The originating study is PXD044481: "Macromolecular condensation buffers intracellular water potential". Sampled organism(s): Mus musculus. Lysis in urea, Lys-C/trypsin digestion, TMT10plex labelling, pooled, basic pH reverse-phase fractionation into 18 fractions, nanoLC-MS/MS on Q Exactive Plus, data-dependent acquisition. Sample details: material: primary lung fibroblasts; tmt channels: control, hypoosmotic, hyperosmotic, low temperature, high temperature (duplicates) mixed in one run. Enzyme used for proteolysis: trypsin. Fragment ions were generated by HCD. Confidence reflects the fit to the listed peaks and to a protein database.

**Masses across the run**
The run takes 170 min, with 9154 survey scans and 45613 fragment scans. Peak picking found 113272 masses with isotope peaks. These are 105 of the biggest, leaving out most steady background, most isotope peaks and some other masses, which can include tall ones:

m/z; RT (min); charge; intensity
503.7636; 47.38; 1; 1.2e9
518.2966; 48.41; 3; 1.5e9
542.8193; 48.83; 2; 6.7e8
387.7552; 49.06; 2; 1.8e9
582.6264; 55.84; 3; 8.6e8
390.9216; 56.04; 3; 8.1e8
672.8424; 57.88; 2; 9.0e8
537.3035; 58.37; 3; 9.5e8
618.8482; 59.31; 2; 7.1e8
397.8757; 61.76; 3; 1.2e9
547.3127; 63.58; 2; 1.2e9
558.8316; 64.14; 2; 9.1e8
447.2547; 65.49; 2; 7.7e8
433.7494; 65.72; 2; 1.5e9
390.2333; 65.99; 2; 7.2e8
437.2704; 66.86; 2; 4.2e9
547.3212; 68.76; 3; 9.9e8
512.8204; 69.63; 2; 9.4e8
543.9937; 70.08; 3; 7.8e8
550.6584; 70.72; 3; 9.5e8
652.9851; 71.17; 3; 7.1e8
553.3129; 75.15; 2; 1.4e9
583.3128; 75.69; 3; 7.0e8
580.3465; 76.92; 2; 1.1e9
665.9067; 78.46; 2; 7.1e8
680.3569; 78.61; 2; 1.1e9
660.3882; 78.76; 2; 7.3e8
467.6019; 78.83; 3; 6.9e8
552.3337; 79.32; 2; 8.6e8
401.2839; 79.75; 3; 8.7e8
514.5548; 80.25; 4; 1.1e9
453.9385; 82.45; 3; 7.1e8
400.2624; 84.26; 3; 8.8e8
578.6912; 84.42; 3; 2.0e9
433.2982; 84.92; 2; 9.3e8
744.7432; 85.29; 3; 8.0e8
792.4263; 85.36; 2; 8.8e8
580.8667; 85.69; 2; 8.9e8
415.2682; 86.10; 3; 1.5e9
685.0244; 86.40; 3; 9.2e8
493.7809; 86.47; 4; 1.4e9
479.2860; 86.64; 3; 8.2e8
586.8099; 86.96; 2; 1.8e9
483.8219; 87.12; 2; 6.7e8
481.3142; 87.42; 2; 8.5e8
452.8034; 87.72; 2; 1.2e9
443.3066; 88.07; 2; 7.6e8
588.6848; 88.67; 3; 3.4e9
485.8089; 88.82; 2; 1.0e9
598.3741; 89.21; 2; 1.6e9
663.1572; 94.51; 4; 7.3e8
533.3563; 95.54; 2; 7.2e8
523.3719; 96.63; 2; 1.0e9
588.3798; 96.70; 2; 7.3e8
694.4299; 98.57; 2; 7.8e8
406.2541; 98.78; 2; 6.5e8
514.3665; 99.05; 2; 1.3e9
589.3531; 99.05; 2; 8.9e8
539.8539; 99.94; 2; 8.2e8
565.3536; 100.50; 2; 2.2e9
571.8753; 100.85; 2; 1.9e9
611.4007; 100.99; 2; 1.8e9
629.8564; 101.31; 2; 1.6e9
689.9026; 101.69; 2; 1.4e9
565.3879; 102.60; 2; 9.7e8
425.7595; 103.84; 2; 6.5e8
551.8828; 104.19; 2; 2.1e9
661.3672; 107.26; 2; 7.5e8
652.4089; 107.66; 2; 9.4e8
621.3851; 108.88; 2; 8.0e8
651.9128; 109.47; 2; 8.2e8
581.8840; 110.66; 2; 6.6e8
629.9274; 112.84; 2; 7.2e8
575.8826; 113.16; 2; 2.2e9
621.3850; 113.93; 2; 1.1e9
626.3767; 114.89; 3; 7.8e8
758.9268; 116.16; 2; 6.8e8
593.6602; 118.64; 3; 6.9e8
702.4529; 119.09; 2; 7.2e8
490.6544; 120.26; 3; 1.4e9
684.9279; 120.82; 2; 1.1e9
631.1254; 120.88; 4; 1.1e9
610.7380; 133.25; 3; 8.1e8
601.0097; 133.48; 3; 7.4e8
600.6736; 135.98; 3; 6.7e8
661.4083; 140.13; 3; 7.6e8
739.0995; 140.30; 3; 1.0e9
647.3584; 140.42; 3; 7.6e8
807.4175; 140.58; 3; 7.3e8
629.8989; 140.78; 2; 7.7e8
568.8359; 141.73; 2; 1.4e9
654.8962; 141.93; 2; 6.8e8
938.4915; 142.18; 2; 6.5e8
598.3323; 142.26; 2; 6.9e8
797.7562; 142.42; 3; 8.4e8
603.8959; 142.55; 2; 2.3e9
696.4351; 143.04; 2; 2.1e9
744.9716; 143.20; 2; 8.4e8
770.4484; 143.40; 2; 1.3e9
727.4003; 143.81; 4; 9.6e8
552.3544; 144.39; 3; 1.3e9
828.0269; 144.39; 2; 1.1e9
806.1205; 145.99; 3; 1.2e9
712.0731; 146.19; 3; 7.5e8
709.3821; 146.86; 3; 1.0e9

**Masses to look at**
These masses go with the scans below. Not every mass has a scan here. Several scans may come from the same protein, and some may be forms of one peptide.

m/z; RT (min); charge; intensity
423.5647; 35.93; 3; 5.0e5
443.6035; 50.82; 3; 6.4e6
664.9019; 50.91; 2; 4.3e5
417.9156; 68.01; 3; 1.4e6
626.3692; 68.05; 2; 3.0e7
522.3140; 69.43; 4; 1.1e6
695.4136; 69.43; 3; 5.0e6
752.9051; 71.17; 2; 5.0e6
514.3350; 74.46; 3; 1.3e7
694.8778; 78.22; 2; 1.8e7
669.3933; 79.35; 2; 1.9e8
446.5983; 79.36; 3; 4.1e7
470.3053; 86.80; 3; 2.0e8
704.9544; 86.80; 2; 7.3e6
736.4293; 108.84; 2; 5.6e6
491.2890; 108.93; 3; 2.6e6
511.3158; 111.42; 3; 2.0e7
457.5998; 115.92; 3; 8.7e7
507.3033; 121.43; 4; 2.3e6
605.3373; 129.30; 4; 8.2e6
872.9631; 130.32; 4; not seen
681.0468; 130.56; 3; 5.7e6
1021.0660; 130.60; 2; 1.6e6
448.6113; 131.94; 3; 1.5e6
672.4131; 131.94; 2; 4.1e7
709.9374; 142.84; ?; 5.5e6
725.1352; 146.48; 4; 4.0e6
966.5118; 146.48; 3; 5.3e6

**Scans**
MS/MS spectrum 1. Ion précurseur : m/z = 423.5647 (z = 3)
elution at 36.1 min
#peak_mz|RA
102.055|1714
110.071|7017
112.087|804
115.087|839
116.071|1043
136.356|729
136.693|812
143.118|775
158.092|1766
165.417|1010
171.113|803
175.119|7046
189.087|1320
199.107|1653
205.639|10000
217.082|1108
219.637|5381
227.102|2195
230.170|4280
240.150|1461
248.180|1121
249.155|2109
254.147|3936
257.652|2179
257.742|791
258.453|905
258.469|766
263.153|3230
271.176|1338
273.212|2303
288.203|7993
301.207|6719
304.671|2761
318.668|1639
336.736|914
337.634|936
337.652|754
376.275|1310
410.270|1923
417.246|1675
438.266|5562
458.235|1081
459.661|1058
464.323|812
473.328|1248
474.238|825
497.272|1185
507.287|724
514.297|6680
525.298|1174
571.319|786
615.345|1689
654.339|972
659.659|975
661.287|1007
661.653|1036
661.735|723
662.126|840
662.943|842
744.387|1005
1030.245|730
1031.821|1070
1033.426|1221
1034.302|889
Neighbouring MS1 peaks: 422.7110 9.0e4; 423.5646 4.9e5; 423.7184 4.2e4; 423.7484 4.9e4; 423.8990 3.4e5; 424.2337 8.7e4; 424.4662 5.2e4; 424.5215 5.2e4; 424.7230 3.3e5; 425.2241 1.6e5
Assignments: 175.119 is y_1 +R, 288.203 is y_2 +I, 417.246 is y_3 +E, 514.297 is y_4 +P, 257.652 is y_4^2, 615.345 is y_5 +T, 744.387 is y_6 +E, 301.207 is b_1 +[+229.1629]-A, 438.266 is b_2 +H, 219.637 is b_2^2, 525.298 is b_3 +S, 263.153 is b_3^2, 654.339 is b_4 +E, 158.092 is y_1-NH3, 271.176 is y_2-NH3, 497.272 is y_4-NH3, 507.287 is b_3-H2O, 254.147 is b_3-H2O^2, 318.668 is b_4-H2O^2, 273.212 is a_1, 410.270 is a_2, 171.113 is int. TP-CO, 189.087 is int. SE-CO, 199.107 is int. TP, 217.082 is int. SE, 227.102 is int. PE, 102.055 is immonium E, 110.071 is immonium H, 112.087 is immonium R-NH3, 230.170 is tag ion
Putative peptide: [+229.1629]-AHSETPEIR [99%]
Source protein: Misshapen-like kinase 1 (Mink1, Q9JM52)

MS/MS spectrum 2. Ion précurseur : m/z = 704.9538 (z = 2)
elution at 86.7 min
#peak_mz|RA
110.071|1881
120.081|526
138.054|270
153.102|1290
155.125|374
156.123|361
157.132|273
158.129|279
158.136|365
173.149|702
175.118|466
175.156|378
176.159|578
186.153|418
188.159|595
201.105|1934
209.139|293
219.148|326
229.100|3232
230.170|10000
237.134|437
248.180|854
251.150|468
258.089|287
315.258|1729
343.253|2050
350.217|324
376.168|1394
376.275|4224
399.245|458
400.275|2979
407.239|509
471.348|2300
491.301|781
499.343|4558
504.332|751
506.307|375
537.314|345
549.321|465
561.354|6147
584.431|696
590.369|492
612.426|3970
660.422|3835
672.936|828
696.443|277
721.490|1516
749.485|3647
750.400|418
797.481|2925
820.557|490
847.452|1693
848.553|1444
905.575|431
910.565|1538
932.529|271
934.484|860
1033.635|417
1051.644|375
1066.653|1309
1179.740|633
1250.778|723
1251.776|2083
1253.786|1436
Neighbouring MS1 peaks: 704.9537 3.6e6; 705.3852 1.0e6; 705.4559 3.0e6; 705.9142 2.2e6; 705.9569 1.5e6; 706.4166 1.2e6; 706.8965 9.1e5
Assignments: 376.275 is y_1 +K[+229.1629], 504.332 is y_2 +Q, 561.354 is y_3 +G, 660.422 is y_4 +V, 797.481 is y_5 +H, 399.245 is y_5^2, 910.565 is y_6 +L, 1066.653 is y_8 +GV, 343.253 is b_1 +[+229.1629]-L, 400.275 is b_2 +G, 499.343 is b_3 +V, 612.426 is b_4 +L, 749.485 is b_5 +H, 848.553 is b_6 +V, 905.575 is b_7 +G, 1033.635 is b_8 +Q, 315.258 is a_1, 471.348 is a_3, 584.431 is a_4, 721.490 is a_5, 820.557 is a_6, 696.443 is prec-NH3^2, 209.139 is int. HV-CO, 237.134 is int. HV, 251.150 is int. LH, 350.217 is int. VLH, 407.239 is int. GVLH, 110.071 is immonium H, 230.170 is tag ion
Putative peptide: [+229.1629]-LGVLHVGQK[+229.1629] [99%]
Source protein: Phosphatidylinositol-3-phosphatase SAC1 (Sacm1l, Q9EP69)

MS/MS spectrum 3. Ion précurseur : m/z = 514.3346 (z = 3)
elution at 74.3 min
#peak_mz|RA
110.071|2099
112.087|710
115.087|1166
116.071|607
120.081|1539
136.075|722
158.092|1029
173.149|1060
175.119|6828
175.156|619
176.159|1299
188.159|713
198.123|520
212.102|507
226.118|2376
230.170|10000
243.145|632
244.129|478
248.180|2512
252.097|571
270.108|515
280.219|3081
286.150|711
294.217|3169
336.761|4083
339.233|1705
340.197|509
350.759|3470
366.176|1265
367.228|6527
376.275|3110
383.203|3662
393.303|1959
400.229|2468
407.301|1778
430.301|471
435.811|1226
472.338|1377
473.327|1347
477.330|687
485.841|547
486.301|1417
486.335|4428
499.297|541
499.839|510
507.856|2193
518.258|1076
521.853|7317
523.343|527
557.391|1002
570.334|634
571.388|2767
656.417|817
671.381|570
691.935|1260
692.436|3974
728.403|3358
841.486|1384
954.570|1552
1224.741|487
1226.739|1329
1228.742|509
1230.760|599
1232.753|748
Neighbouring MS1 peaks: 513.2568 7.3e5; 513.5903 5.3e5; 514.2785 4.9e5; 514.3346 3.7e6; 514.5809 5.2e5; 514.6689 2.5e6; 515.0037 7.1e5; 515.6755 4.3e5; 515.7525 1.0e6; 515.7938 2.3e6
Assignments: 175.119 is y_1 +R, 400.229 is y_3 +PQ, 499.297 is y_4 +V, 570.334 is y_5 +A, 671.381 is y_6 +T, 728.403 is y_7 +G, 841.486 is y_8 +I, 954.570 is y_9 +L, 294.217 is b_1^2 +[+229.1629]-K[+229.1629], 350.759 is b_2^2 +L, 407.301 is b_3^2 +I, 435.811 is b_4^2 +G, 486.335 is b_5^2 +T, 521.853 is b_6^2 +A, 571.388 is b_7^2 +V, 158.092 is y_1-NH3, 286.150 is y_2-NH3, 383.203 is y_3-NH3, 477.330 is b_5-H2O^2, 198.123 is int. PQ-CO, 226.118 is int. PQ, 112.087 is immonium R-NH3, 230.170 is tag ion
Putative peptide: [+229.1629]-K[+229.1629]LIGTAVPQR [99%]
Source protein: Microtubule-associated protein RP/EB family member 3 (Mapre3, Q6PER3)

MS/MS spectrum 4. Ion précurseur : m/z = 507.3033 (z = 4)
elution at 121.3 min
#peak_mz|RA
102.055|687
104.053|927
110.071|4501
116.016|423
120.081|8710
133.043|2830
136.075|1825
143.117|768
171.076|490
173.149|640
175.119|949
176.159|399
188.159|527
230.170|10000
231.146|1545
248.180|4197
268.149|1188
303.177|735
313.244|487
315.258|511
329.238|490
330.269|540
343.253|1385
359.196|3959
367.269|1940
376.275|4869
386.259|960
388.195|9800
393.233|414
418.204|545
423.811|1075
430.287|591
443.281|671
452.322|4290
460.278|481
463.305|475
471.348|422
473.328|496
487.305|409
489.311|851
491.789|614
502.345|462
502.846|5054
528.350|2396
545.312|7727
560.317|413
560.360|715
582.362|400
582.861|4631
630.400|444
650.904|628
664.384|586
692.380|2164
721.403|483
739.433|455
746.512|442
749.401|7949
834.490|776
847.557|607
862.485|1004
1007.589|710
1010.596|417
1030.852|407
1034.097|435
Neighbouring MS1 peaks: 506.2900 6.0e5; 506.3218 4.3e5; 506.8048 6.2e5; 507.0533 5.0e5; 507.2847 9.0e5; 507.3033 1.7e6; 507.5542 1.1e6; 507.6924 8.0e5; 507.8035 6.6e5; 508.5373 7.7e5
Assignments: 376.275 is y_1 +K[+229.1629], 367.269 is y_2^2 +K[+229.1629], 423.811 is y_3^2 +L, 452.322 is y_4^2 +G, 502.846 is y_5^2 +T, 582.861 is y_6^2 +C[+57.0215], 343.253 is b_1 +[+229.1629]-L, 430.287 is b_2 +S, 545.312 is b_3 +D, 692.380 is b_4 +F, 749.401 is b_5 +G, 862.485 is b_6 +L, 630.400 is y_7-H2O^2, 315.258 is a_1, 664.384 is a_4, 721.403 is a_5, 834.490 is a_6, 471.348 is int. LK[+229.1629], 120.081 is immonium F, 133.043 is immonium C(cam), 230.170 is tag ion
Putative peptide: [+229.1629]-LSDFGLC[+57.0215]TGLK[+229.1629]K[+229.1629] [99%]
Source protein: Serine/threonine-protein kinase 38 (Stk38, Q91VJ4) (or a close relative)

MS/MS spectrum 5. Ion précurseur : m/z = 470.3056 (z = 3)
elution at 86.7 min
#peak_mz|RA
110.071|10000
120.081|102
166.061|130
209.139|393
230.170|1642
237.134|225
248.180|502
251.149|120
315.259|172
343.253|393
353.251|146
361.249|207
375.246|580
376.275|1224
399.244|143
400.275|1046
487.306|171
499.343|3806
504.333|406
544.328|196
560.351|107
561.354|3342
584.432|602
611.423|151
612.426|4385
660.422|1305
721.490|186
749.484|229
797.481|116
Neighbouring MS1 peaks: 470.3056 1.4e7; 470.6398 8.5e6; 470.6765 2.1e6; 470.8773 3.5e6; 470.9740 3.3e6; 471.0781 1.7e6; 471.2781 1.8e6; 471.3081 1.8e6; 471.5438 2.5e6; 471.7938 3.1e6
The same neutral mass as scan 2, at another charge and at about the same time. Recurring here: scan 2's b_4, b_5, y_1, y_2, y_3, y_4, y_5 and y_5^2.
Assignments: 376.275 is y_1 +K[+229.1629], 504.333 is y_2 +Q, 561.354 is y_3 +G, 660.422 is y_4 +V, 797.481 is y_5 +H, 399.244 is y_5^2, 343.253 is b_1 +[+229.1629]-L, 400.275 is b_2 +G, 499.343 is b_3 +V, 612.426 is b_4 +L, 749.484 is b_5 +H, 375.246 is b_5^2, 487.306 is y_2-NH3, 544.328 is y_3-NH3, 315.259 is a_1, 584.432 is a_4, 721.490 is a_5, 209.139 is int. HV-CO, 237.134 is int. HV, 251.149 is int. LH, 110.071 is immonium H, 230.170 is tag ion
Putative peptide: [+229.1629]-LGVLHVGQK[+229.1629] [99%]
Source protein: Phosphatidylinositol-3-phosphatase SAC1 (Sacm1l, Q9EP69)

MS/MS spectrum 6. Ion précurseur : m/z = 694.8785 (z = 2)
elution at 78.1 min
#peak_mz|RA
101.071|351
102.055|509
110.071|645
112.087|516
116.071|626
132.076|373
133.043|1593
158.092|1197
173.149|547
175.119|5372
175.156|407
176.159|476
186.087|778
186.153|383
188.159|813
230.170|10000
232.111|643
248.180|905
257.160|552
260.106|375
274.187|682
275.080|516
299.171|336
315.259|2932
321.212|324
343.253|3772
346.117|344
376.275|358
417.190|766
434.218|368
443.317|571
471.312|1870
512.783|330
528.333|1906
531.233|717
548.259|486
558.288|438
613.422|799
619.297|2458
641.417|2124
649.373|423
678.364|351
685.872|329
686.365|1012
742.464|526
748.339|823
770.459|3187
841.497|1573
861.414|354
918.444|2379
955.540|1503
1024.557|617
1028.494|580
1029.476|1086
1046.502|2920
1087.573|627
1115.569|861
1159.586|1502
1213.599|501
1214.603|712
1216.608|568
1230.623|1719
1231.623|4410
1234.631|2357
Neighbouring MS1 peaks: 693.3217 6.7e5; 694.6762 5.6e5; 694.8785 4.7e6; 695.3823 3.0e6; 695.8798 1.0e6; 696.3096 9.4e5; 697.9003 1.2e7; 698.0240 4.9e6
Assignments: 175.119 is y_1 +R, 274.187 is y_2 +V, 434.218 is y_3 +C[+57.0215], 548.259 is y_4 +N, 619.297 is y_5 +A, 748.339 is y_6 +E, 918.444 is y_8 +GL, 1046.502 is y_9 +Q, 343.253 is b_1 +[+229.1629]-L, 471.312 is b_2 +Q, 528.333 is b_3 +G, 641.417 is b_4 +L, 770.459 is b_5 +E, 841.497 is b_6 +A, 955.540 is b_7 +N, 1115.569 is b_8 +C[+57.0215], 158.092 is y_1-NH3, 257.160 is y_2-NH3, 417.190 is y_3-NH3, 531.233 is y_4-NH3, 1028.494 is y_9-H2O, 1029.476 is y_9-NH3, 315.259 is a_1, 443.317 is a_2, 613.422 is a_4, 742.464 is a_5, 1087.573 is a_8, 685.872 is prec-H2O^2, 686.365 is prec-NH3^2, 186.087 is int. QG, 232.111 is int. C[+57.0215]V-CO, 260.106 is int. C[+57.0215]V, 275.080 is int. NC[+57.0215], 299.171 is int. QGL, 346.117 is int. ANC[+57.0215], 101.071 is immonium Q, 102.055 is immonium E, 112.087 is immonium R-NH3, 133.043 is immonium C(cam), 230.170 is tag ion
Putative peptide: [+229.1629]-LQGLEANC[+57.0215]VR [99%]
Source protein: Pre-B-cell leukemia transcription factor-interacting protein 1 (Pbxip1, Q3TVI8)

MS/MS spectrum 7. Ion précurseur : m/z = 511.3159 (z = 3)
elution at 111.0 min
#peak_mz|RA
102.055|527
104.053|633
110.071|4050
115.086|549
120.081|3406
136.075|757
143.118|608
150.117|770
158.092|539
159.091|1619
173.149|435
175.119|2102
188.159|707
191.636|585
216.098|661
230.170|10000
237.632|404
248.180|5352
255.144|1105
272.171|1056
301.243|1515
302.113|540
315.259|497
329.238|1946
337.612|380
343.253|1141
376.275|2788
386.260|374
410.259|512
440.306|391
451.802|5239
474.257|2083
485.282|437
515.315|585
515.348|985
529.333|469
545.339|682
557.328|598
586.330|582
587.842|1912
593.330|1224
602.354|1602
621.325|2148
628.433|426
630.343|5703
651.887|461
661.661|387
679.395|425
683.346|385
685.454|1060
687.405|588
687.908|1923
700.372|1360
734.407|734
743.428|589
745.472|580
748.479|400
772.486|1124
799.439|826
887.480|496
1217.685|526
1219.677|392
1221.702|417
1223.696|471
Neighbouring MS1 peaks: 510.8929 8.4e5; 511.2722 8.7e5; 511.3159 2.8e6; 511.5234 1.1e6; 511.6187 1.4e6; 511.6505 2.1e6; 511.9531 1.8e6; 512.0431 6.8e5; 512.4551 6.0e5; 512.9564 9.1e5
Assignments: 376.275 is y_1 +K[+229.1629], 451.802 is y_6^2, 602.354 is y_8^2 +WD, 329.238 is b_1 +[+229.1629]-V, 515.315 is b_2 +W, 630.343 is b_3 +D, 743.428 is b_4 +I, 887.480 is b_6 +SG, 515.348 is y_2-NH3, 628.433 is y_3-NH3, 685.454 is y_4-NH3, 772.486 is y_5-NH3, 301.243 is a_1, 159.091 is immonium W, 230.170 is tag ion
Putative peptide: [+229.1629]-VWDISGLRK[+229.1629] [99%]
Source protein: Coatomer subunit alpha (Copa, Q8CIE6)
Apparently also in the isolation window: [+229.1629]-PM[+15.9949]FIVNTNVPR (3+, m/z 511.62): 175.119 is y_1, 272.171 is y_2, 474.257 is b_2, 485.282 is y_4, 586.330 is y_5, 621.325 is b_3, 700.372 is y_6, 734.407 is b_4, 799.439 is y_7

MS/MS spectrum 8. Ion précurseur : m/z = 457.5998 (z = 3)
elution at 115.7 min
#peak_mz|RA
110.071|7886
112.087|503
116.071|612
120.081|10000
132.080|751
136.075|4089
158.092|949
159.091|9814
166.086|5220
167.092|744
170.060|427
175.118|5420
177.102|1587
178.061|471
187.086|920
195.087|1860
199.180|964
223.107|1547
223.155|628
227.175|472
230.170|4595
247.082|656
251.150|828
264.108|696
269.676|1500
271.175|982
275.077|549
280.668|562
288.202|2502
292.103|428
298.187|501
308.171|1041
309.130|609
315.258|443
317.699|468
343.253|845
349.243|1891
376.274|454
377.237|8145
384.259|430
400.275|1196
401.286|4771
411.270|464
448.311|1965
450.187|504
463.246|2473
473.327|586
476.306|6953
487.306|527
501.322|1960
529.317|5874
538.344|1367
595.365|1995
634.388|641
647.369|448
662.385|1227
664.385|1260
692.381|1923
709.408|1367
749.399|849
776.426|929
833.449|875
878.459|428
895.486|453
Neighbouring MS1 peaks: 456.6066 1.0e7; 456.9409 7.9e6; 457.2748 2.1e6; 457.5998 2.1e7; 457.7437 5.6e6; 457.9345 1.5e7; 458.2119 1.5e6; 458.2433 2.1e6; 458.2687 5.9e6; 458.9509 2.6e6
Assignments: 175.118 is y_1 +R, 288.202 is y_2 +L, 401.286 is y_3 +L, 538.344 is y_4 +H, 269.676 is y_4^2, 595.365 is y_5 +G, 298.187 is y_5^2, 709.408 is y_6 +N, 895.486 is y_7 +W, 377.237 is b_1 +[+229.1629]-F, 476.306 is b_2 +V, 662.385 is b_3 +W, 776.426 is b_4 +N, 833.449 is b_5 +G, 158.092 is y_1-NH3, 271.175 is y_2-NH3, 384.259 is y_3-NH3, 692.381 is y_6-NH3, 878.459 is y_7-NH3, 349.243 is a_1, 448.311 is a_2, 634.388 is a_3, 167.092 is int. GH-CO, 195.087 is int. GH, 199.180 is int. LL-CO, 223.155 is int. HL-CO, 227.175 is int. LL, 251.150 is int. HL, 308.171 is int. GHL, 309.130 is int. NGH, 110.071 is immonium H, 112.087 is immonium R-NH3, 120.081 is immonium F, 159.091 is immonium W, 230.170 is tag ion
Putative peptide: [+229.1629]-FVWNGHLLR [99%]
Source protein: Phosphatidylinositol-3-phosphatase SAC1 (Sacm1l, Q9EP69)

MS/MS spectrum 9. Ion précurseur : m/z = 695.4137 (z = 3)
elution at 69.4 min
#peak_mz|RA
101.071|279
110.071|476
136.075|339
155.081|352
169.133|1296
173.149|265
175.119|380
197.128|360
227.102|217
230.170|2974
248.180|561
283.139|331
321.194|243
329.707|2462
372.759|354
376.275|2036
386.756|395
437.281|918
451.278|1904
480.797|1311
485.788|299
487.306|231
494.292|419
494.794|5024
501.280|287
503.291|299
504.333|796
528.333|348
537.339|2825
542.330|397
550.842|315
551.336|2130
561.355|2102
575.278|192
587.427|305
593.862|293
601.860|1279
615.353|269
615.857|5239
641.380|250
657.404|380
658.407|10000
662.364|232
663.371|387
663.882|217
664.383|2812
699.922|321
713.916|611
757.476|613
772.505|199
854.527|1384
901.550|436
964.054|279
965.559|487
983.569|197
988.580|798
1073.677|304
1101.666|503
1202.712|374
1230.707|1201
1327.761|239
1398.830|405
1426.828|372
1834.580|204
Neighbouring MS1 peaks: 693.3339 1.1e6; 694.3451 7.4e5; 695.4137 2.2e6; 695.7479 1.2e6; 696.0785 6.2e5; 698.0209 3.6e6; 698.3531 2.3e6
Assignments: 376.275 is y_1 +K[+229.1629], 504.333 is y_2 +Q, 561.355 is y_3 +G, 658.407 is y_4 +P, 329.707 is y_4^2, 757.476 is y_5 +V, 854.527 is y_6 +P, 983.569 is y_7 +E, 587.427 is b_1 +[+229.1629]-K[+229.1629], 772.505 is b_3 +GQ, 386.756 is b_3^2, 901.550 is b_4 +E, 451.278 is b_4^2, 988.580 is b_5 +S, 494.794 is b_5^2, 1101.666 is b_6 +I, 551.336 is b_6^2, 1230.707 is b_7 +E, 615.857 is b_7^2, 1327.761 is b_8 +P, 664.383 is b_8^2, 1426.828 is b_9 +V, 713.916 is b_9^2, 487.306 is y_2-NH3, 641.380 is y_4-NH3, 321.194 is y_4-NH3^2, 965.559 is y_7-H2O, 485.788 is b_5-H2O^2, 542.330 is b_6-H2O^2, 1202.712 is a_7, 1398.830 is a_9, 155.081 is int. PG, 169.133 is int. PV-CO, 197.128 is int. PV, 227.102 is int. EP, 283.139 is int. PGQ, 101.071 is immonium Q, 230.170 is tag ion
Putative peptide: [+229.1629]-K[+229.1629]GQESIEPVPGQK[+229.1629] [99%]
Source protein: Translation initiation factor eIF2B subunit gamma (Eif2b3, B1AUN2)

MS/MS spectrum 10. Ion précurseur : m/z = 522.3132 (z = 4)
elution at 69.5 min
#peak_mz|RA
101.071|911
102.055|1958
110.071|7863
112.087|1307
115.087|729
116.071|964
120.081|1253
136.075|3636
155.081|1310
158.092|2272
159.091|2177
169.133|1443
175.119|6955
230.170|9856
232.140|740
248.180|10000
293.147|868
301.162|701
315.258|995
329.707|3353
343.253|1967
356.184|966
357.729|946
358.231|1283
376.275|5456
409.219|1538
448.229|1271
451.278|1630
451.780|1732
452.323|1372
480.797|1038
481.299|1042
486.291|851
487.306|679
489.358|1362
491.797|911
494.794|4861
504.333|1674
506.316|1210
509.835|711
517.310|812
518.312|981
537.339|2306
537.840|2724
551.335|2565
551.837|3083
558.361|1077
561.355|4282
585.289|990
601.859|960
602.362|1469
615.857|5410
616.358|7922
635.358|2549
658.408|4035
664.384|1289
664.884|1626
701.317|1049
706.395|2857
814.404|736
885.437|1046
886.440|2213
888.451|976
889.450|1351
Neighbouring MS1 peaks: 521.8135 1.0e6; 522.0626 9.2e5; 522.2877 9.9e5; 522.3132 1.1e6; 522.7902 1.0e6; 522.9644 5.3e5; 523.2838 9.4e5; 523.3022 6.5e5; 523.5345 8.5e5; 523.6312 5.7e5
Assignments: 376.275 is y_1 +K[+229.1629], 504.333 is y_2 +Q, 561.355 is y_3 +G, 658.408 is y_4 +P, 329.707 is y_4^2, 451.278 is b_4^2, 494.794 is b_5^2 +S, 551.335 is b_6^2 +I, 615.857 is b_7^2 +E, 664.384 is b_8^2 +P, 487.306 is y_2-NH3, 517.310 is prec-H2O^4, 101.071 is immonium Q, 102.055 is immonium E, 230.170 is tag ion, 451.780 is b_4^2 13C, 551.837 is b_6^2 13C, 616.358 is b_7^2 13C, 664.884 is b_8^2 13C
Putative peptide: [+229.1629]-K[+229.1629]GQESIEPVPGQK[+229.1629] as its M+2 isotope [99%]
Source protein: Translation initiation factor eIF2B subunit gamma (Eif2b3, B1AUN2)

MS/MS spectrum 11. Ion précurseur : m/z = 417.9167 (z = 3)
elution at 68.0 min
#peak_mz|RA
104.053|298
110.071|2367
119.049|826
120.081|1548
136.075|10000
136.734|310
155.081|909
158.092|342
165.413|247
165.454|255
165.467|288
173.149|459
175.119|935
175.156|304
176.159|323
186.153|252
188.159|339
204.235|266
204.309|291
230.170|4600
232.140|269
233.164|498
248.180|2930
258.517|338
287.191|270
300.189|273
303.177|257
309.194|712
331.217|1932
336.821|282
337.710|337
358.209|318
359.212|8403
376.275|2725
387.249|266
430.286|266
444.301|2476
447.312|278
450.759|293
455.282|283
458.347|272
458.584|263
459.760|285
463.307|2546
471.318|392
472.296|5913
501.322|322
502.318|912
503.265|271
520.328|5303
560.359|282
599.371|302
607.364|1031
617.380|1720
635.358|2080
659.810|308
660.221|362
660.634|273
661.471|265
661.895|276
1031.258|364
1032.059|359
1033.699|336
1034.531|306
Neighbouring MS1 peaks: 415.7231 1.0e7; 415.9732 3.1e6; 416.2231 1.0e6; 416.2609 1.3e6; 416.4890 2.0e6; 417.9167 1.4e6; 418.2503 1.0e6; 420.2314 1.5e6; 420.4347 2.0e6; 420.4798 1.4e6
Assignments: 376.275 is y_1 +K[+229.1629], 463.307 is y_2 +S, 520.328 is y_3 +G, 617.380 is y_4 +P, 309.194 is y_4^2, 359.212 is b_1 +[+229.1629]-E, 472.296 is b_2 +I, 635.358 is b_3 +Y, 502.318 is y_3-H2O, 599.371 is y_4-H2O, 300.189 is y_4-H2O^2, 331.217 is a_1, 444.301 is a_2, 607.364 is a_3, 155.081 is int. PG, 136.075 is immonium Y, 230.170 is tag ion
Putative peptide: [+229.1629]-EIYPGSK[+229.1629] [99%]
Source protein: Magnesium-dependent phosphatase 1 (Mdp1, Q9D967) (or a close relative)

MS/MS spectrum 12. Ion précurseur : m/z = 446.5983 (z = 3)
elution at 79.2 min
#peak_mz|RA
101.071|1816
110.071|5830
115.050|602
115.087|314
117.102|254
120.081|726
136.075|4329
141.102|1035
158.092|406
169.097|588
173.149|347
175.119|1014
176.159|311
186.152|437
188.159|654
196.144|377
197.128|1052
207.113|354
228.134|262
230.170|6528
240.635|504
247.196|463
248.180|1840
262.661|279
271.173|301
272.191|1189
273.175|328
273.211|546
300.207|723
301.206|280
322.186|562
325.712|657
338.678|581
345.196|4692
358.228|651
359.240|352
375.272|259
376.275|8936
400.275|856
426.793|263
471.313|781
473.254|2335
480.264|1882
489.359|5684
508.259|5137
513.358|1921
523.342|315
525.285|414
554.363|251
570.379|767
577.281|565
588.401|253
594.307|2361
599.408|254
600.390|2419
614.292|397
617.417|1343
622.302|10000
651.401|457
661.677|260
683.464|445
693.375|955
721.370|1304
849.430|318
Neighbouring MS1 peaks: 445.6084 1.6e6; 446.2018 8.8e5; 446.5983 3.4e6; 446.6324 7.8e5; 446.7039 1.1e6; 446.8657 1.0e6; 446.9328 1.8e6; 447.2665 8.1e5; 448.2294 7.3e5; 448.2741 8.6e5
Assignments: 376.275 is y_1 +K[+229.1629], 489.359 is y_2 +I, 617.417 is y_3 +Q, 345.196 is b_1 +[+229.1629]-D, 508.259 is b_2 +Y, 622.302 is b_3 +N, 721.370 is b_4 +V, 849.430 is b_5 +Q, 599.408 is y_3-H2O, 600.390 is y_3-NH3, 480.264 is a_2, 594.307 is a_3, 693.375 is a_4, 228.134 is int. VQ, 101.071 is immonium Q, 136.075 is immonium Y, 230.170 is tag ion
Putative peptide: [+229.1629]-DYNVQIK[+229.1629] [99%]
Source protein: Vigilin (Hdlbp, Q8VDJ3)

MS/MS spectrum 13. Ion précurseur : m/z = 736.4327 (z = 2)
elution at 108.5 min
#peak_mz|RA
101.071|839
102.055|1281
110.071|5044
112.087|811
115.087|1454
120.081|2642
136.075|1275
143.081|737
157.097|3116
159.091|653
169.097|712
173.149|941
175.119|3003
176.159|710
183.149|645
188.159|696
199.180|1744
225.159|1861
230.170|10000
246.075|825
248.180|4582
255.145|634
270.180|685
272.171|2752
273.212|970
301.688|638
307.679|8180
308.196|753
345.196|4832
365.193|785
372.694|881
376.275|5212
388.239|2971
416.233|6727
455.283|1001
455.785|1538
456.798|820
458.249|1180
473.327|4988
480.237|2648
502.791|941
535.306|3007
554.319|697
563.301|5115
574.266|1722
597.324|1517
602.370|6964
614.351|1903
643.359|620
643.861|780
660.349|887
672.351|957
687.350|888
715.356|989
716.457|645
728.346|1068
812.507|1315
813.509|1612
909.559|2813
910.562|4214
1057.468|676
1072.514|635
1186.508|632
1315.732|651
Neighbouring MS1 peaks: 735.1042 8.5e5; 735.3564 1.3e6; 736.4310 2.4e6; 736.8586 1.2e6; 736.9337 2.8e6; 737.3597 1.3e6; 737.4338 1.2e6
Assignments: 376.275 is y_1 +K[+229.1629], 602.370 is y_3 +PE, 812.507 is y_5 +PL, 909.559 is y_6 +P, 455.283 is y_6^2, 345.196 is b_1 +[+229.1629]-D, 416.233 is b_2 +A, 563.301 is b_3 +F, 660.349 is b_4 +P, 388.239 is a_2, 535.306 is a_3, 308.196 is int. PPL, 102.055 is immonium E, 120.081 is immonium F, 230.170 is tag ion
Putative peptide: [+229.1629]-DAFPPLPEK[+229.1629] [99%]
Source protein: Vigilin (Hdlbp, Q8VDJ3)

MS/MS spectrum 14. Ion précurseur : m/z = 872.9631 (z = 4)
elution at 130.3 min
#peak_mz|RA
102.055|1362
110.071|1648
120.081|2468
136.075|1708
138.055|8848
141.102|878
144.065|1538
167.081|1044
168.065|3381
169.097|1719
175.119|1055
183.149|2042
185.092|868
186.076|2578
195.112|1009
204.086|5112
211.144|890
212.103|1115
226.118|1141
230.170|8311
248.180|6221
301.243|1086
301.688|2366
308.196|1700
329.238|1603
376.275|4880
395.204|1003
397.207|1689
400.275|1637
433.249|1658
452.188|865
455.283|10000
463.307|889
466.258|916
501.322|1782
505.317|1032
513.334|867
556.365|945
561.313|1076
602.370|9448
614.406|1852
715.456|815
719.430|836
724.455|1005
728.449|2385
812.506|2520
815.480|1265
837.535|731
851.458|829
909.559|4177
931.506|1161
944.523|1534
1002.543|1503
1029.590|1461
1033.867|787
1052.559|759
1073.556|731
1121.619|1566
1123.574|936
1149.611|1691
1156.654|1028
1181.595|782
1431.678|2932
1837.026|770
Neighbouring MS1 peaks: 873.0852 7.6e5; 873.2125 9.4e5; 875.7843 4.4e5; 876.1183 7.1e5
Against scan 13, the neutral mass is about 2016.97 Da heavier. Recurring here: that scan's y_1, y_3, y_5, y_6 and y_6^2.
Assignments: 376.275 is y_1 +K[+229.1629], 505.317 is y_2 +E, 602.370 is y_3 +P, 301.688 is y_3^2, 715.456 is y_4 +L, 812.506 is y_5 +P, 909.559 is y_6 +P, 455.283 is y_6^2, 1029.590 is y_14^2, 329.238 is b_1 +[+229.1629]-V, 400.275 is b_2 +A, 501.322 is b_3 +T, 614.406 is b_4 +L, 728.449 is b_5 +N, 815.480 is b_6 +S, 944.523 is b_7 +E, 1073.556 is b_8 +E, 1431.678 is b_11 +END, 1181.595 is b_17^2, 301.243 is a_1, 183.149 is int. PL-CO, 195.112 is int. PP, 211.144 is int. PL, 308.196 is int. PPL, 719.430 is int. PTYK[+229.1629], 931.506 is int. PPTYK[+229.1629]D, 102.055 is immonium E, 120.081 is immonium F, 136.075 is immonium Y, 230.170 is tag ion
Putative peptide: [+229.1629]-VATLNSEEENDPPTYK[+229.1629]DAFPPLPEK[+229.1629] [99%]
Source protein: Vigilin (Hdlbp, Q8VDJ3)

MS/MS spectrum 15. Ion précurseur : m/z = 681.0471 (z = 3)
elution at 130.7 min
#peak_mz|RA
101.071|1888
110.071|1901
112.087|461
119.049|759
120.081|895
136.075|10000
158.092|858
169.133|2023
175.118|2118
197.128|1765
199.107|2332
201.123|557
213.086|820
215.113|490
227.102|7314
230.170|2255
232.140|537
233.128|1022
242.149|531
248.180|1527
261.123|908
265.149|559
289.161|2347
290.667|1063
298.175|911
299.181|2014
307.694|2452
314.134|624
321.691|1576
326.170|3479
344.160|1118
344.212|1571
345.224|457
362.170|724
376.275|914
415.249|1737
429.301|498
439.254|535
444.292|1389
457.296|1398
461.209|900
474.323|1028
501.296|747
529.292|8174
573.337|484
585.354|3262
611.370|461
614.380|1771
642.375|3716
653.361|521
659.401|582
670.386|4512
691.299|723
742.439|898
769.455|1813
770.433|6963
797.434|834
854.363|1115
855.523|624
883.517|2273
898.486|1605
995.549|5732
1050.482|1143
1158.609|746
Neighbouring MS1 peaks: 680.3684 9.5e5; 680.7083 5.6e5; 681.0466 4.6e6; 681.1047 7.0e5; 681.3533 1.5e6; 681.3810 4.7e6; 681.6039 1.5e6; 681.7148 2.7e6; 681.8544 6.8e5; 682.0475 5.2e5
Assignments: 175.118 is y_1 +R, 232.140 is y_2 +G, 345.224 is y_3 +L, 444.292 is y_4 +V, 573.337 is y_5 +E, 670.386 is y_6 +P, 769.455 is y_7 +V, 995.549 is y_9 +PE, 1158.609 is y_10 +Y, 415.249 is b_2 +[+229.1629]-GQ, 529.292 is b_3 +N, 642.375 is b_4 +I, 770.433 is b_5 +Q, 883.517 is b_6 +L, 158.092 is y_1-NH3, 215.113 is y_2-NH3, 653.361 is y_6-NH3, 501.296 is a_3, 614.380 is a_4, 742.439 is a_5, 855.523 is a_6, 169.133 is int. VP-CO, 197.128 is int. VP, 199.107 is int. PE-CO, 227.102 is int. PE, 233.128 is int. YP-CO, 242.149 is int. IQ, 261.123 is int. YP, 326.170 is int. PEV, 439.254 is int. PEVL, 101.071 is immonium Q, 112.087 is immonium R-NH3, 136.075 is immonium Y, 230.170 is tag ion
Putative peptide: [+229.1629]-GQNIQLYPEVPEVLGR [99%]
Source protein: Magnesium-dependent phosphatase 1 (Mdp1, Q9D967)

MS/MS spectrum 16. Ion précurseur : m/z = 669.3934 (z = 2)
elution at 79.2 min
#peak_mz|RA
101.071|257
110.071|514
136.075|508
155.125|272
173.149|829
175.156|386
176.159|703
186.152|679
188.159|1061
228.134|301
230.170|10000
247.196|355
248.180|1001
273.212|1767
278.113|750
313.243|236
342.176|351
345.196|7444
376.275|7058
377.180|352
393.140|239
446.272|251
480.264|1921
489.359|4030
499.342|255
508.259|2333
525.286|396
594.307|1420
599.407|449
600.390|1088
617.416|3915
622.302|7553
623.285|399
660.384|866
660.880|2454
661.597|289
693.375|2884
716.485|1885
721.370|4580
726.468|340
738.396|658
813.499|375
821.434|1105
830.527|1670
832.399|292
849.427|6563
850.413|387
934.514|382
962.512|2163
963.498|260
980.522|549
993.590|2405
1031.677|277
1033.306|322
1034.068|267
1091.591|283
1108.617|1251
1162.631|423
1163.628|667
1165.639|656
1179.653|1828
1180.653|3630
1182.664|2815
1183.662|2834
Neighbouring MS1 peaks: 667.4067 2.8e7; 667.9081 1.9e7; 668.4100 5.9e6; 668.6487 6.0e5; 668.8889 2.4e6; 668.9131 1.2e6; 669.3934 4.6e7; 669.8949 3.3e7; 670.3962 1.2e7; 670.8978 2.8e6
Same neutral mass as scan 12, at another charge and at about the same time. Shared peaks include scan 12's b_1, b_2, b_3, b_4, b_5, y_1, y_2 and y_3.
Assignments: 376.275 is y_1 +K[+229.1629], 489.359 is y_2 +I, 617.416 is y_3 +Q, 716.485 is y_4 +V, 830.527 is y_5 +N, 993.590 is y_6 +Y, 345.196 is b_1 +[+229.1629]-D, 508.259 is b_2 +Y, 622.302 is b_3 +N, 721.370 is b_4 +V, 849.427 is b_5 +Q, 962.512 is b_6 +I, 599.407 is y_3-H2O, 600.390 is y_3-NH3, 813.499 is y_5-NH3, 832.399 is b_5-NH3, 480.264 is a_2, 594.307 is a_3, 693.375 is a_4, 821.434 is a_5, 934.514 is a_6, 660.384 is prec-H2O^2, 660.880 is prec-NH3^2, 228.134 is int. VQ, 278.113 is int. YN, 342.176 is int. NVQ, 377.180 is int. YNV, 101.071 is immonium Q, 136.075 is immonium Y, 230.170 is tag ion
Putative peptide: [+229.1629]-DYNVQIK[+229.1629] [99%]
Source protein: Vigilin (Hdlbp, Q8VDJ3)

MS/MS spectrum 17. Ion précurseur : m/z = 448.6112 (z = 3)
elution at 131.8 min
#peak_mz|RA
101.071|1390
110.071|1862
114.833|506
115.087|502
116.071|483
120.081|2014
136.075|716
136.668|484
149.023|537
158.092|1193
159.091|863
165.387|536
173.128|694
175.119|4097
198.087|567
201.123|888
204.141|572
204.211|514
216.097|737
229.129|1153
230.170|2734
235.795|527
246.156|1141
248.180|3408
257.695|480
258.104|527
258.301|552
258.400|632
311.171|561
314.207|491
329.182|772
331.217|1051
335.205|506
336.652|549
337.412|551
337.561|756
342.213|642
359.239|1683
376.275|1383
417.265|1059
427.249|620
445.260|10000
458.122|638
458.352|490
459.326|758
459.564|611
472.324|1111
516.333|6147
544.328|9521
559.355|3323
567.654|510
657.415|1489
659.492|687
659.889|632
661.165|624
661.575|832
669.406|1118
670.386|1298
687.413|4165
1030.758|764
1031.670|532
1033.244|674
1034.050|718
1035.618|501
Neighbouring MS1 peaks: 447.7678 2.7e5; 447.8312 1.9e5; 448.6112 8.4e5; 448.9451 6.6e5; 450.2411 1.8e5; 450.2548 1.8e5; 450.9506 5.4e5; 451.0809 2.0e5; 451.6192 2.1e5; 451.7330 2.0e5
Assignments: 175.119 is y_1 +R, 246.156 is y_2 +A, 359.239 is y_3 +L, 472.324 is y_4 +L, 559.355 is y_5 +S, 687.413 is y_6 +Q, 331.217 is b_1 +[+229.1629]-T, 445.260 is b_2 +N, 544.328 is b_3 +V, 657.415 is b_4 +I, 158.092 is y_1-NH3, 229.129 is y_2-NH3, 342.213 is y_3-NH3, 669.406 is y_6-H2O, 670.386 is y_6-NH3, 335.205 is y_6-H2O^2, 427.249 is b_2-H2O, 417.265 is a_2, 516.333 is a_3, 173.128 is int. SL-CO, 198.087 is int. QS-H2O, 201.123 is int. SL, 216.097 is int. QS, 311.171 is int. IQS-H2O, 314.207 is int. SLL, 329.182 is int. IQS, 101.071 is immonium Q, 230.170 is tag ion
Putative peptide: [+229.1629]-TNVIQSLLAR [99%]
Source protein: Phosphatidylinositol-3-phosphatase SAC1 (Sacm1l, Q9EP69)

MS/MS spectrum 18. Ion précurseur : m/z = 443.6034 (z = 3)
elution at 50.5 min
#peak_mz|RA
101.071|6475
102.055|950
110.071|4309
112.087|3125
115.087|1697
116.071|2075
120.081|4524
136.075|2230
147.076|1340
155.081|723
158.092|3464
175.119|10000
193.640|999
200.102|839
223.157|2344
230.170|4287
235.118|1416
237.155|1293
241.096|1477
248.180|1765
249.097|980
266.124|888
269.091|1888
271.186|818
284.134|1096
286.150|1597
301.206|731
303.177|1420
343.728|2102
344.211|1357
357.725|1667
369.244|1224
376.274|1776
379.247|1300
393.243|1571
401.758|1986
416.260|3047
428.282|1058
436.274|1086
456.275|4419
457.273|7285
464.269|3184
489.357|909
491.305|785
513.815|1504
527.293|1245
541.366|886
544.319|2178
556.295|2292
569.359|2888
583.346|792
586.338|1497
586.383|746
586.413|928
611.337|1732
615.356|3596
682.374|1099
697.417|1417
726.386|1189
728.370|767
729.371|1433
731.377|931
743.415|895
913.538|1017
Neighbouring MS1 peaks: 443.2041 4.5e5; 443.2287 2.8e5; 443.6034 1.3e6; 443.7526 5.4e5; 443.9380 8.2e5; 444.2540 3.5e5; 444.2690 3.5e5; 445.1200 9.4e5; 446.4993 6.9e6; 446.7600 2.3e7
Assignments: 175.119 is y_1 +R, 303.177 is y_2 +Q, 416.260 is y_3 +L, 544.319 is y_4 +Q, 615.356 is y_5 +A, 743.415 is y_6 +Q, 193.640 is b_1^2 +[+229.1629]-R, 237.155 is b_2^2 +S, 586.383 is b_3 +L, 357.725 is b_4^2 +Q, 393.243 is b_5^2 +A, 913.538 is b_6 +Q, 457.273 is b_6^2, 513.815 is b_7^2 +L, 158.092 is y_1-NH3, 286.150 is y_2-NH3, 527.293 is y_4-NH3, 726.386 is y_6-NH3, 456.275 is b_2-NH3, 569.359 is b_3-NH3, 697.417 is b_4-NH3, 200.102 is int. QA, 101.071 is immonium Q, 112.087 is immonium R-NH3, 230.170 is tag ion
Putative peptide: [+229.1629]-RSLQAQLQR [99%]
Source protein: Phosphatidylinositol-3-phosphatase SAC1 (Sacm1l, Q9EP69)

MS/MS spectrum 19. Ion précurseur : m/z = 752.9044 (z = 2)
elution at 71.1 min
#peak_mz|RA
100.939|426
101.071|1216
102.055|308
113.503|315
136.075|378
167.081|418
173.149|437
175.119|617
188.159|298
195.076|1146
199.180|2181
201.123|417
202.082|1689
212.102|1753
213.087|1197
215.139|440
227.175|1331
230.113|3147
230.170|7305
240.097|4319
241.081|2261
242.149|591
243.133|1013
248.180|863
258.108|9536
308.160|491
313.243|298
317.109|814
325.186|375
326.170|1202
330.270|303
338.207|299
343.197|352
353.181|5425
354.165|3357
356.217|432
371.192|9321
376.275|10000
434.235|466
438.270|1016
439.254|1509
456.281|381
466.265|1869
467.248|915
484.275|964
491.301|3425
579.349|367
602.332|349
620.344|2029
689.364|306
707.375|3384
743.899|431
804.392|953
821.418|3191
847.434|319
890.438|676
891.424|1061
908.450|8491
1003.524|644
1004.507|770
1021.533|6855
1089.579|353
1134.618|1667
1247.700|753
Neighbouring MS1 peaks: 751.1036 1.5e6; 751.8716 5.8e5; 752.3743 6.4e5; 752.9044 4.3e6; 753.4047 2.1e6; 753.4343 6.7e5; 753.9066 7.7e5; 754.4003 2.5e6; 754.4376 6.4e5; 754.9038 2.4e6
Assignments: 376.275 is y_1 +K[+229.1629], 491.301 is y_2 +D, 620.344 is y_3 +E, 707.375 is y_4 +S, 821.418 is y_5 +N, 908.450 is y_6 +S, 1021.533 is y_7 +L, 1134.618 is y_8 +I, 1247.700 is y_9 +L, 258.108 is b_2 +QE, 371.192 is b_3 +L, 484.275 is b_4 +I, 602.332 is y_3-H2O, 689.364 is y_4-H2O, 804.392 is y_5-NH3, 890.438 is y_6-H2O, 891.424 is y_6-NH3, 1003.524 is y_7-H2O, 1004.507 is y_7-NH3, 240.097 is b_2-H2O, 241.081 is b_2-NH3, 353.181 is b_3-H2O, 354.165 is b_3-NH3, 466.265 is b_4-H2O, 467.248 is b_4-NH3, 579.349 is b_5-H2O, 101.071 is a_1, 230.113 is a_2, 343.197 is a_3, 456.281 is a_4, 743.899 is prec-H2O^2, 199.180 is int. LI-CO, 201.123 is int. LS, 202.082 is int. SN, 215.139 is int. EL-CO, 227.175 is int. LI, 243.133 is int. EL, 338.207 is int. ELI-H2O, 356.217 is int. ELI, 102.055 is immonium E, 230.170 is tag ion
Putative peptide: QELILSNSEDK[+229.1629] [99%]
Source protein: Coatomer subunit alpha (Copa, Q8CIE6)

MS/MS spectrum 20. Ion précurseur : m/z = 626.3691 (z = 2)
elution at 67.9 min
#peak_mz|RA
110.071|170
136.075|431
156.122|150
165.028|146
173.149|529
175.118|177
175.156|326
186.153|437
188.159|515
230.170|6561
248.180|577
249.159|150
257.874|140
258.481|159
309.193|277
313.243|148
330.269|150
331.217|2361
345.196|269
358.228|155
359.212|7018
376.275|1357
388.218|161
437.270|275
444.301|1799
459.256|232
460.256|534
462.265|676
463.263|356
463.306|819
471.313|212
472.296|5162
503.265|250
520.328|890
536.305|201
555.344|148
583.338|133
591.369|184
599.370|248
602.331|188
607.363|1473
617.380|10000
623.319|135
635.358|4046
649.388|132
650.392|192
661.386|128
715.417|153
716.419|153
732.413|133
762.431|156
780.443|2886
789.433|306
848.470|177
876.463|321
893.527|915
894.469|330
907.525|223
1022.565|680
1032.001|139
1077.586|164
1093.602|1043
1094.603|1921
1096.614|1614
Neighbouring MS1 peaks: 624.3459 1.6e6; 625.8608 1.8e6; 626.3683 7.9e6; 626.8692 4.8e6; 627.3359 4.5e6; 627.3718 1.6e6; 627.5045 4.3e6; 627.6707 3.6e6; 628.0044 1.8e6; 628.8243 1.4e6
The same neutral mass as scan 11, at another charge and at about the same time. Shared peaks include that scan's b_1, b_2, b_3, y_1, y_2, y_3, y_4 and y_4^2.
Assignments: 376.275 is y_1 +K[+229.1629], 463.306 is y_2 +S, 520.328 is y_3 +G, 617.380 is y_4 +P, 309.193 is y_4^2, 780.443 is y_5 +Y, 893.527 is y_6 +I, 359.212 is b_1 +[+229.1629]-E, 472.296 is b_2 +I, 635.358 is b_3 +Y, 732.413 is b_4 +P, 789.433 is b_5 +G, 876.463 is b_6 +S, 599.370 is y_4-H2O, 762.431 is y_5-H2O, 331.217 is a_1, 444.301 is a_2, 607.363 is a_3, 848.470 is a_6, 136.075 is immonium Y, 230.170 is tag ion
Putative peptide: [+229.1629]-EIYPGSK[+229.1629] [99%]
Source protein: Magnesium-dependent phosphatase 1 (Mdp1, Q9D967) (or a close relative)
Apparently also in the isolation window: [+229.1629]-DGTVLC[+57.0215]K[+229.1629] (2+, m/z 625.86): 503.265 is b_3, 536.305 is y_2, 602.331 is b_4, 649.388 is y_3, 715.417 is b_5

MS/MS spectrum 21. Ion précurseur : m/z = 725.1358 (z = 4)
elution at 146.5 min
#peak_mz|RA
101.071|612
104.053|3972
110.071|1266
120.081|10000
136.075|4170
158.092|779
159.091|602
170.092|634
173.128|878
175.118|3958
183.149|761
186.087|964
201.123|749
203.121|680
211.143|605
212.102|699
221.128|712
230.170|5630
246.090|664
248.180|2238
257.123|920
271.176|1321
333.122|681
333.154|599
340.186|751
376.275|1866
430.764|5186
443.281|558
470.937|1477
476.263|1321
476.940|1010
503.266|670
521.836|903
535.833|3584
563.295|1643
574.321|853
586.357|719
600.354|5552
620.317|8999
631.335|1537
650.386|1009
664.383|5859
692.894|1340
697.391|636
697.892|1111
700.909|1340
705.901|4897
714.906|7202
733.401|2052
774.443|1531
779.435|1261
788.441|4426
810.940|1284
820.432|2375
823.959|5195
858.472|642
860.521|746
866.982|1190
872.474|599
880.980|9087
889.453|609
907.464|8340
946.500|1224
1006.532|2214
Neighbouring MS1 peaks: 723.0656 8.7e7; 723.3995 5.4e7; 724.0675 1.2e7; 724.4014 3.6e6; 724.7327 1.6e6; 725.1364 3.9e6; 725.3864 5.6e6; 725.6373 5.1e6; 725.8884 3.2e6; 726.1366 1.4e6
Assignments: 175.118 is y_1 +R, 476.263 is y_4 +GMI, 563.295 is y_5 +S, 620.317 is y_6 +G, 733.401 is y_7 +L, 820.432 is y_8 +S, 907.464 is y_9 +S, 1006.532 is y_10 +V, 503.266 is b_3 +[+229.1629]-GSE, 860.521 is b_4 +K[+229.1629], 430.764 is b_4^2, 535.833 is b_6^2 +PL, 600.354 is b_7^2 +E, 664.383 is b_8^2 +Q, 714.906 is b_9^2 +T, 788.441 is b_10^2 +F, 823.959 is b_11^2 +A, 880.980 is b_12^2 +N, 946.500 is b_13^2 +M, 158.092 is y_1-NH3, 271.176 is y_2-NH3, 889.453 is y_9-H2O, 705.901 is b_9-H2O^2, 779.435 is b_10-H2O^2, 872.474 is b_12-NH3^2, 173.128 is int. SL-CO, 183.149 is int. PL-CO, 186.087 is int. AN, 201.123 is int. SL, 211.143 is int. PL, 246.090 is int. NM, 333.122 is int. GSGM, 333.154 is int. FAN, 340.186 is int. PLE, 101.071 is immonium Q, 104.053 is immonium M, 120.081 is immonium F, 230.170 is tag ion
Putative peptide: [+229.1629]-GSEK[+229.1629]PLEQTFANMVSSLGSGMIR [99%]
Source protein: Phosphatidylinositol-3-phosphatase SAC1 (Sacm1l, Q9EP69)

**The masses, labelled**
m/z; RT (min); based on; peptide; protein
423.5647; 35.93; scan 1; [+229.1629]-AHSETPEIR; Mink1
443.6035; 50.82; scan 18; [+229.1629]-RSLQAQLQR; Sacm1l
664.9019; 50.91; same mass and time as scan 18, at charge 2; [+229.1629]-RSLQAQLQR; Sacm1l
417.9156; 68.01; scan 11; [+229.1629]-EIYPGSK[+229.1629]; Mdp1 (or a close relative)
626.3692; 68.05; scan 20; [+229.1629]-EIYPGSK[+229.1629]; Mdp1 (or a close relative)
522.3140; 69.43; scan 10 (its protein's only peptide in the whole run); [+229.1629]-K[+229.1629]GQESIEPVPGQK[+229.1629] as its M+2 isotope; Eif2b3 (rests on one peptide)
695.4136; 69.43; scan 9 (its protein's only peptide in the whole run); [+229.1629]-K[+229.1629]GQESIEPVPGQK[+229.1629]; Eif2b3 (rests on one peptide)
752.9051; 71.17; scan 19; QELILSNSEDK[+229.1629]; Copa
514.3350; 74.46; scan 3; [+229.1629]-K[+229.1629]LIGTAVPQR; Mapre3
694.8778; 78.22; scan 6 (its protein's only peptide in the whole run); [+229.1629]-LQGLEANC[+57.0215]VR; Pbxip1 (rests on one peptide)
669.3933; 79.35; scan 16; [+229.1629]-DYNVQIK[+229.1629]; Hdlbp
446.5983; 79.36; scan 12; [+229.1629]-DYNVQIK[+229.1629]; Hdlbp
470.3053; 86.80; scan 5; [+229.1629]-LGVLHVGQK[+229.1629]; Sacm1l
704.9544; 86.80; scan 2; [+229.1629]-LGVLHVGQK[+229.1629]; Sacm1l
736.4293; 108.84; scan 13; [+229.1629]-DAFPPLPEK[+229.1629]; Hdlbp
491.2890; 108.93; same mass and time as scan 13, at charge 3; [+229.1629]-DAFPPLPEK[+229.1629]; Hdlbp
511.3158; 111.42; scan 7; [+229.1629]-VWDISGLRK[+229.1629]; Copa
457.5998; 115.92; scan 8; [+229.1629]-FVWNGHLLR; Sacm1l
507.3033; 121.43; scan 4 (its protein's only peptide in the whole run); [+229.1629]-LSDFGLC[+57.0215]TGLK[+229.1629]K[+229.1629]; Stk38 (or a close relative) (rests on one peptide)
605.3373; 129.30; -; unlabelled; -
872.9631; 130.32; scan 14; [+229.1629]-VATLNSEEENDPPTYK[+229.1629]DAFPPLPEK[+229.1629]; Hdlbp
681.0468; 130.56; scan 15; [+229.1629]-GQNIQLYPEVPEVLGR; Mdp1
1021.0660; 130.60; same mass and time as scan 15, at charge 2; [+229.1629]-GQNIQLYPEVPEVLGR; Mdp1
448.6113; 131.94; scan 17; [+229.1629]-TNVIQSLLAR; Sacm1l
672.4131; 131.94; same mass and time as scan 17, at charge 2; [+229.1629]-TNVIQSLLAR; Sacm1l
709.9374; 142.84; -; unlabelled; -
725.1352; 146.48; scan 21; [+229.1629]-GSEK[+229.1629]PLEQTFANMVSSLGSGMIR; Sacm1l
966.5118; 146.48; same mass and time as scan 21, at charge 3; [+229.1629]-GSEK[+229.1629]PLEQTFANMVSSLGSGMIR; Sacm1l

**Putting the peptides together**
- Scans 2, 5, 8, 17, 18 and 21: 5 peptides of Phosphatidylinositol-3-phosphatase SAC1 (Sacm1l, Q9EP69). These scans cover residues 166-174, 312-334 and 396-423 of its 587 residues.
- Scans 7 and 19: 2 peptides of Coatomer subunit alpha (Copa, Q8CIE6). These scans cover residues 161-169 and 261-271 of its 1224 residues.
- Scans 11, 15 and 20: 2 peptides of Magnesium-dependent phosphatase 1 (Mdp1, Q9D967). These scans cover residues 42-57 and 94-100 of its 164 residues. 1 of the peptides could also come from a close relative.
- Scans 12, 13, 14 and 16: 3 peptides of Vigilin (Hdlbp, Q8VDJ3). These scans cover residues 26-50 and 902-908 of its 1268 residues.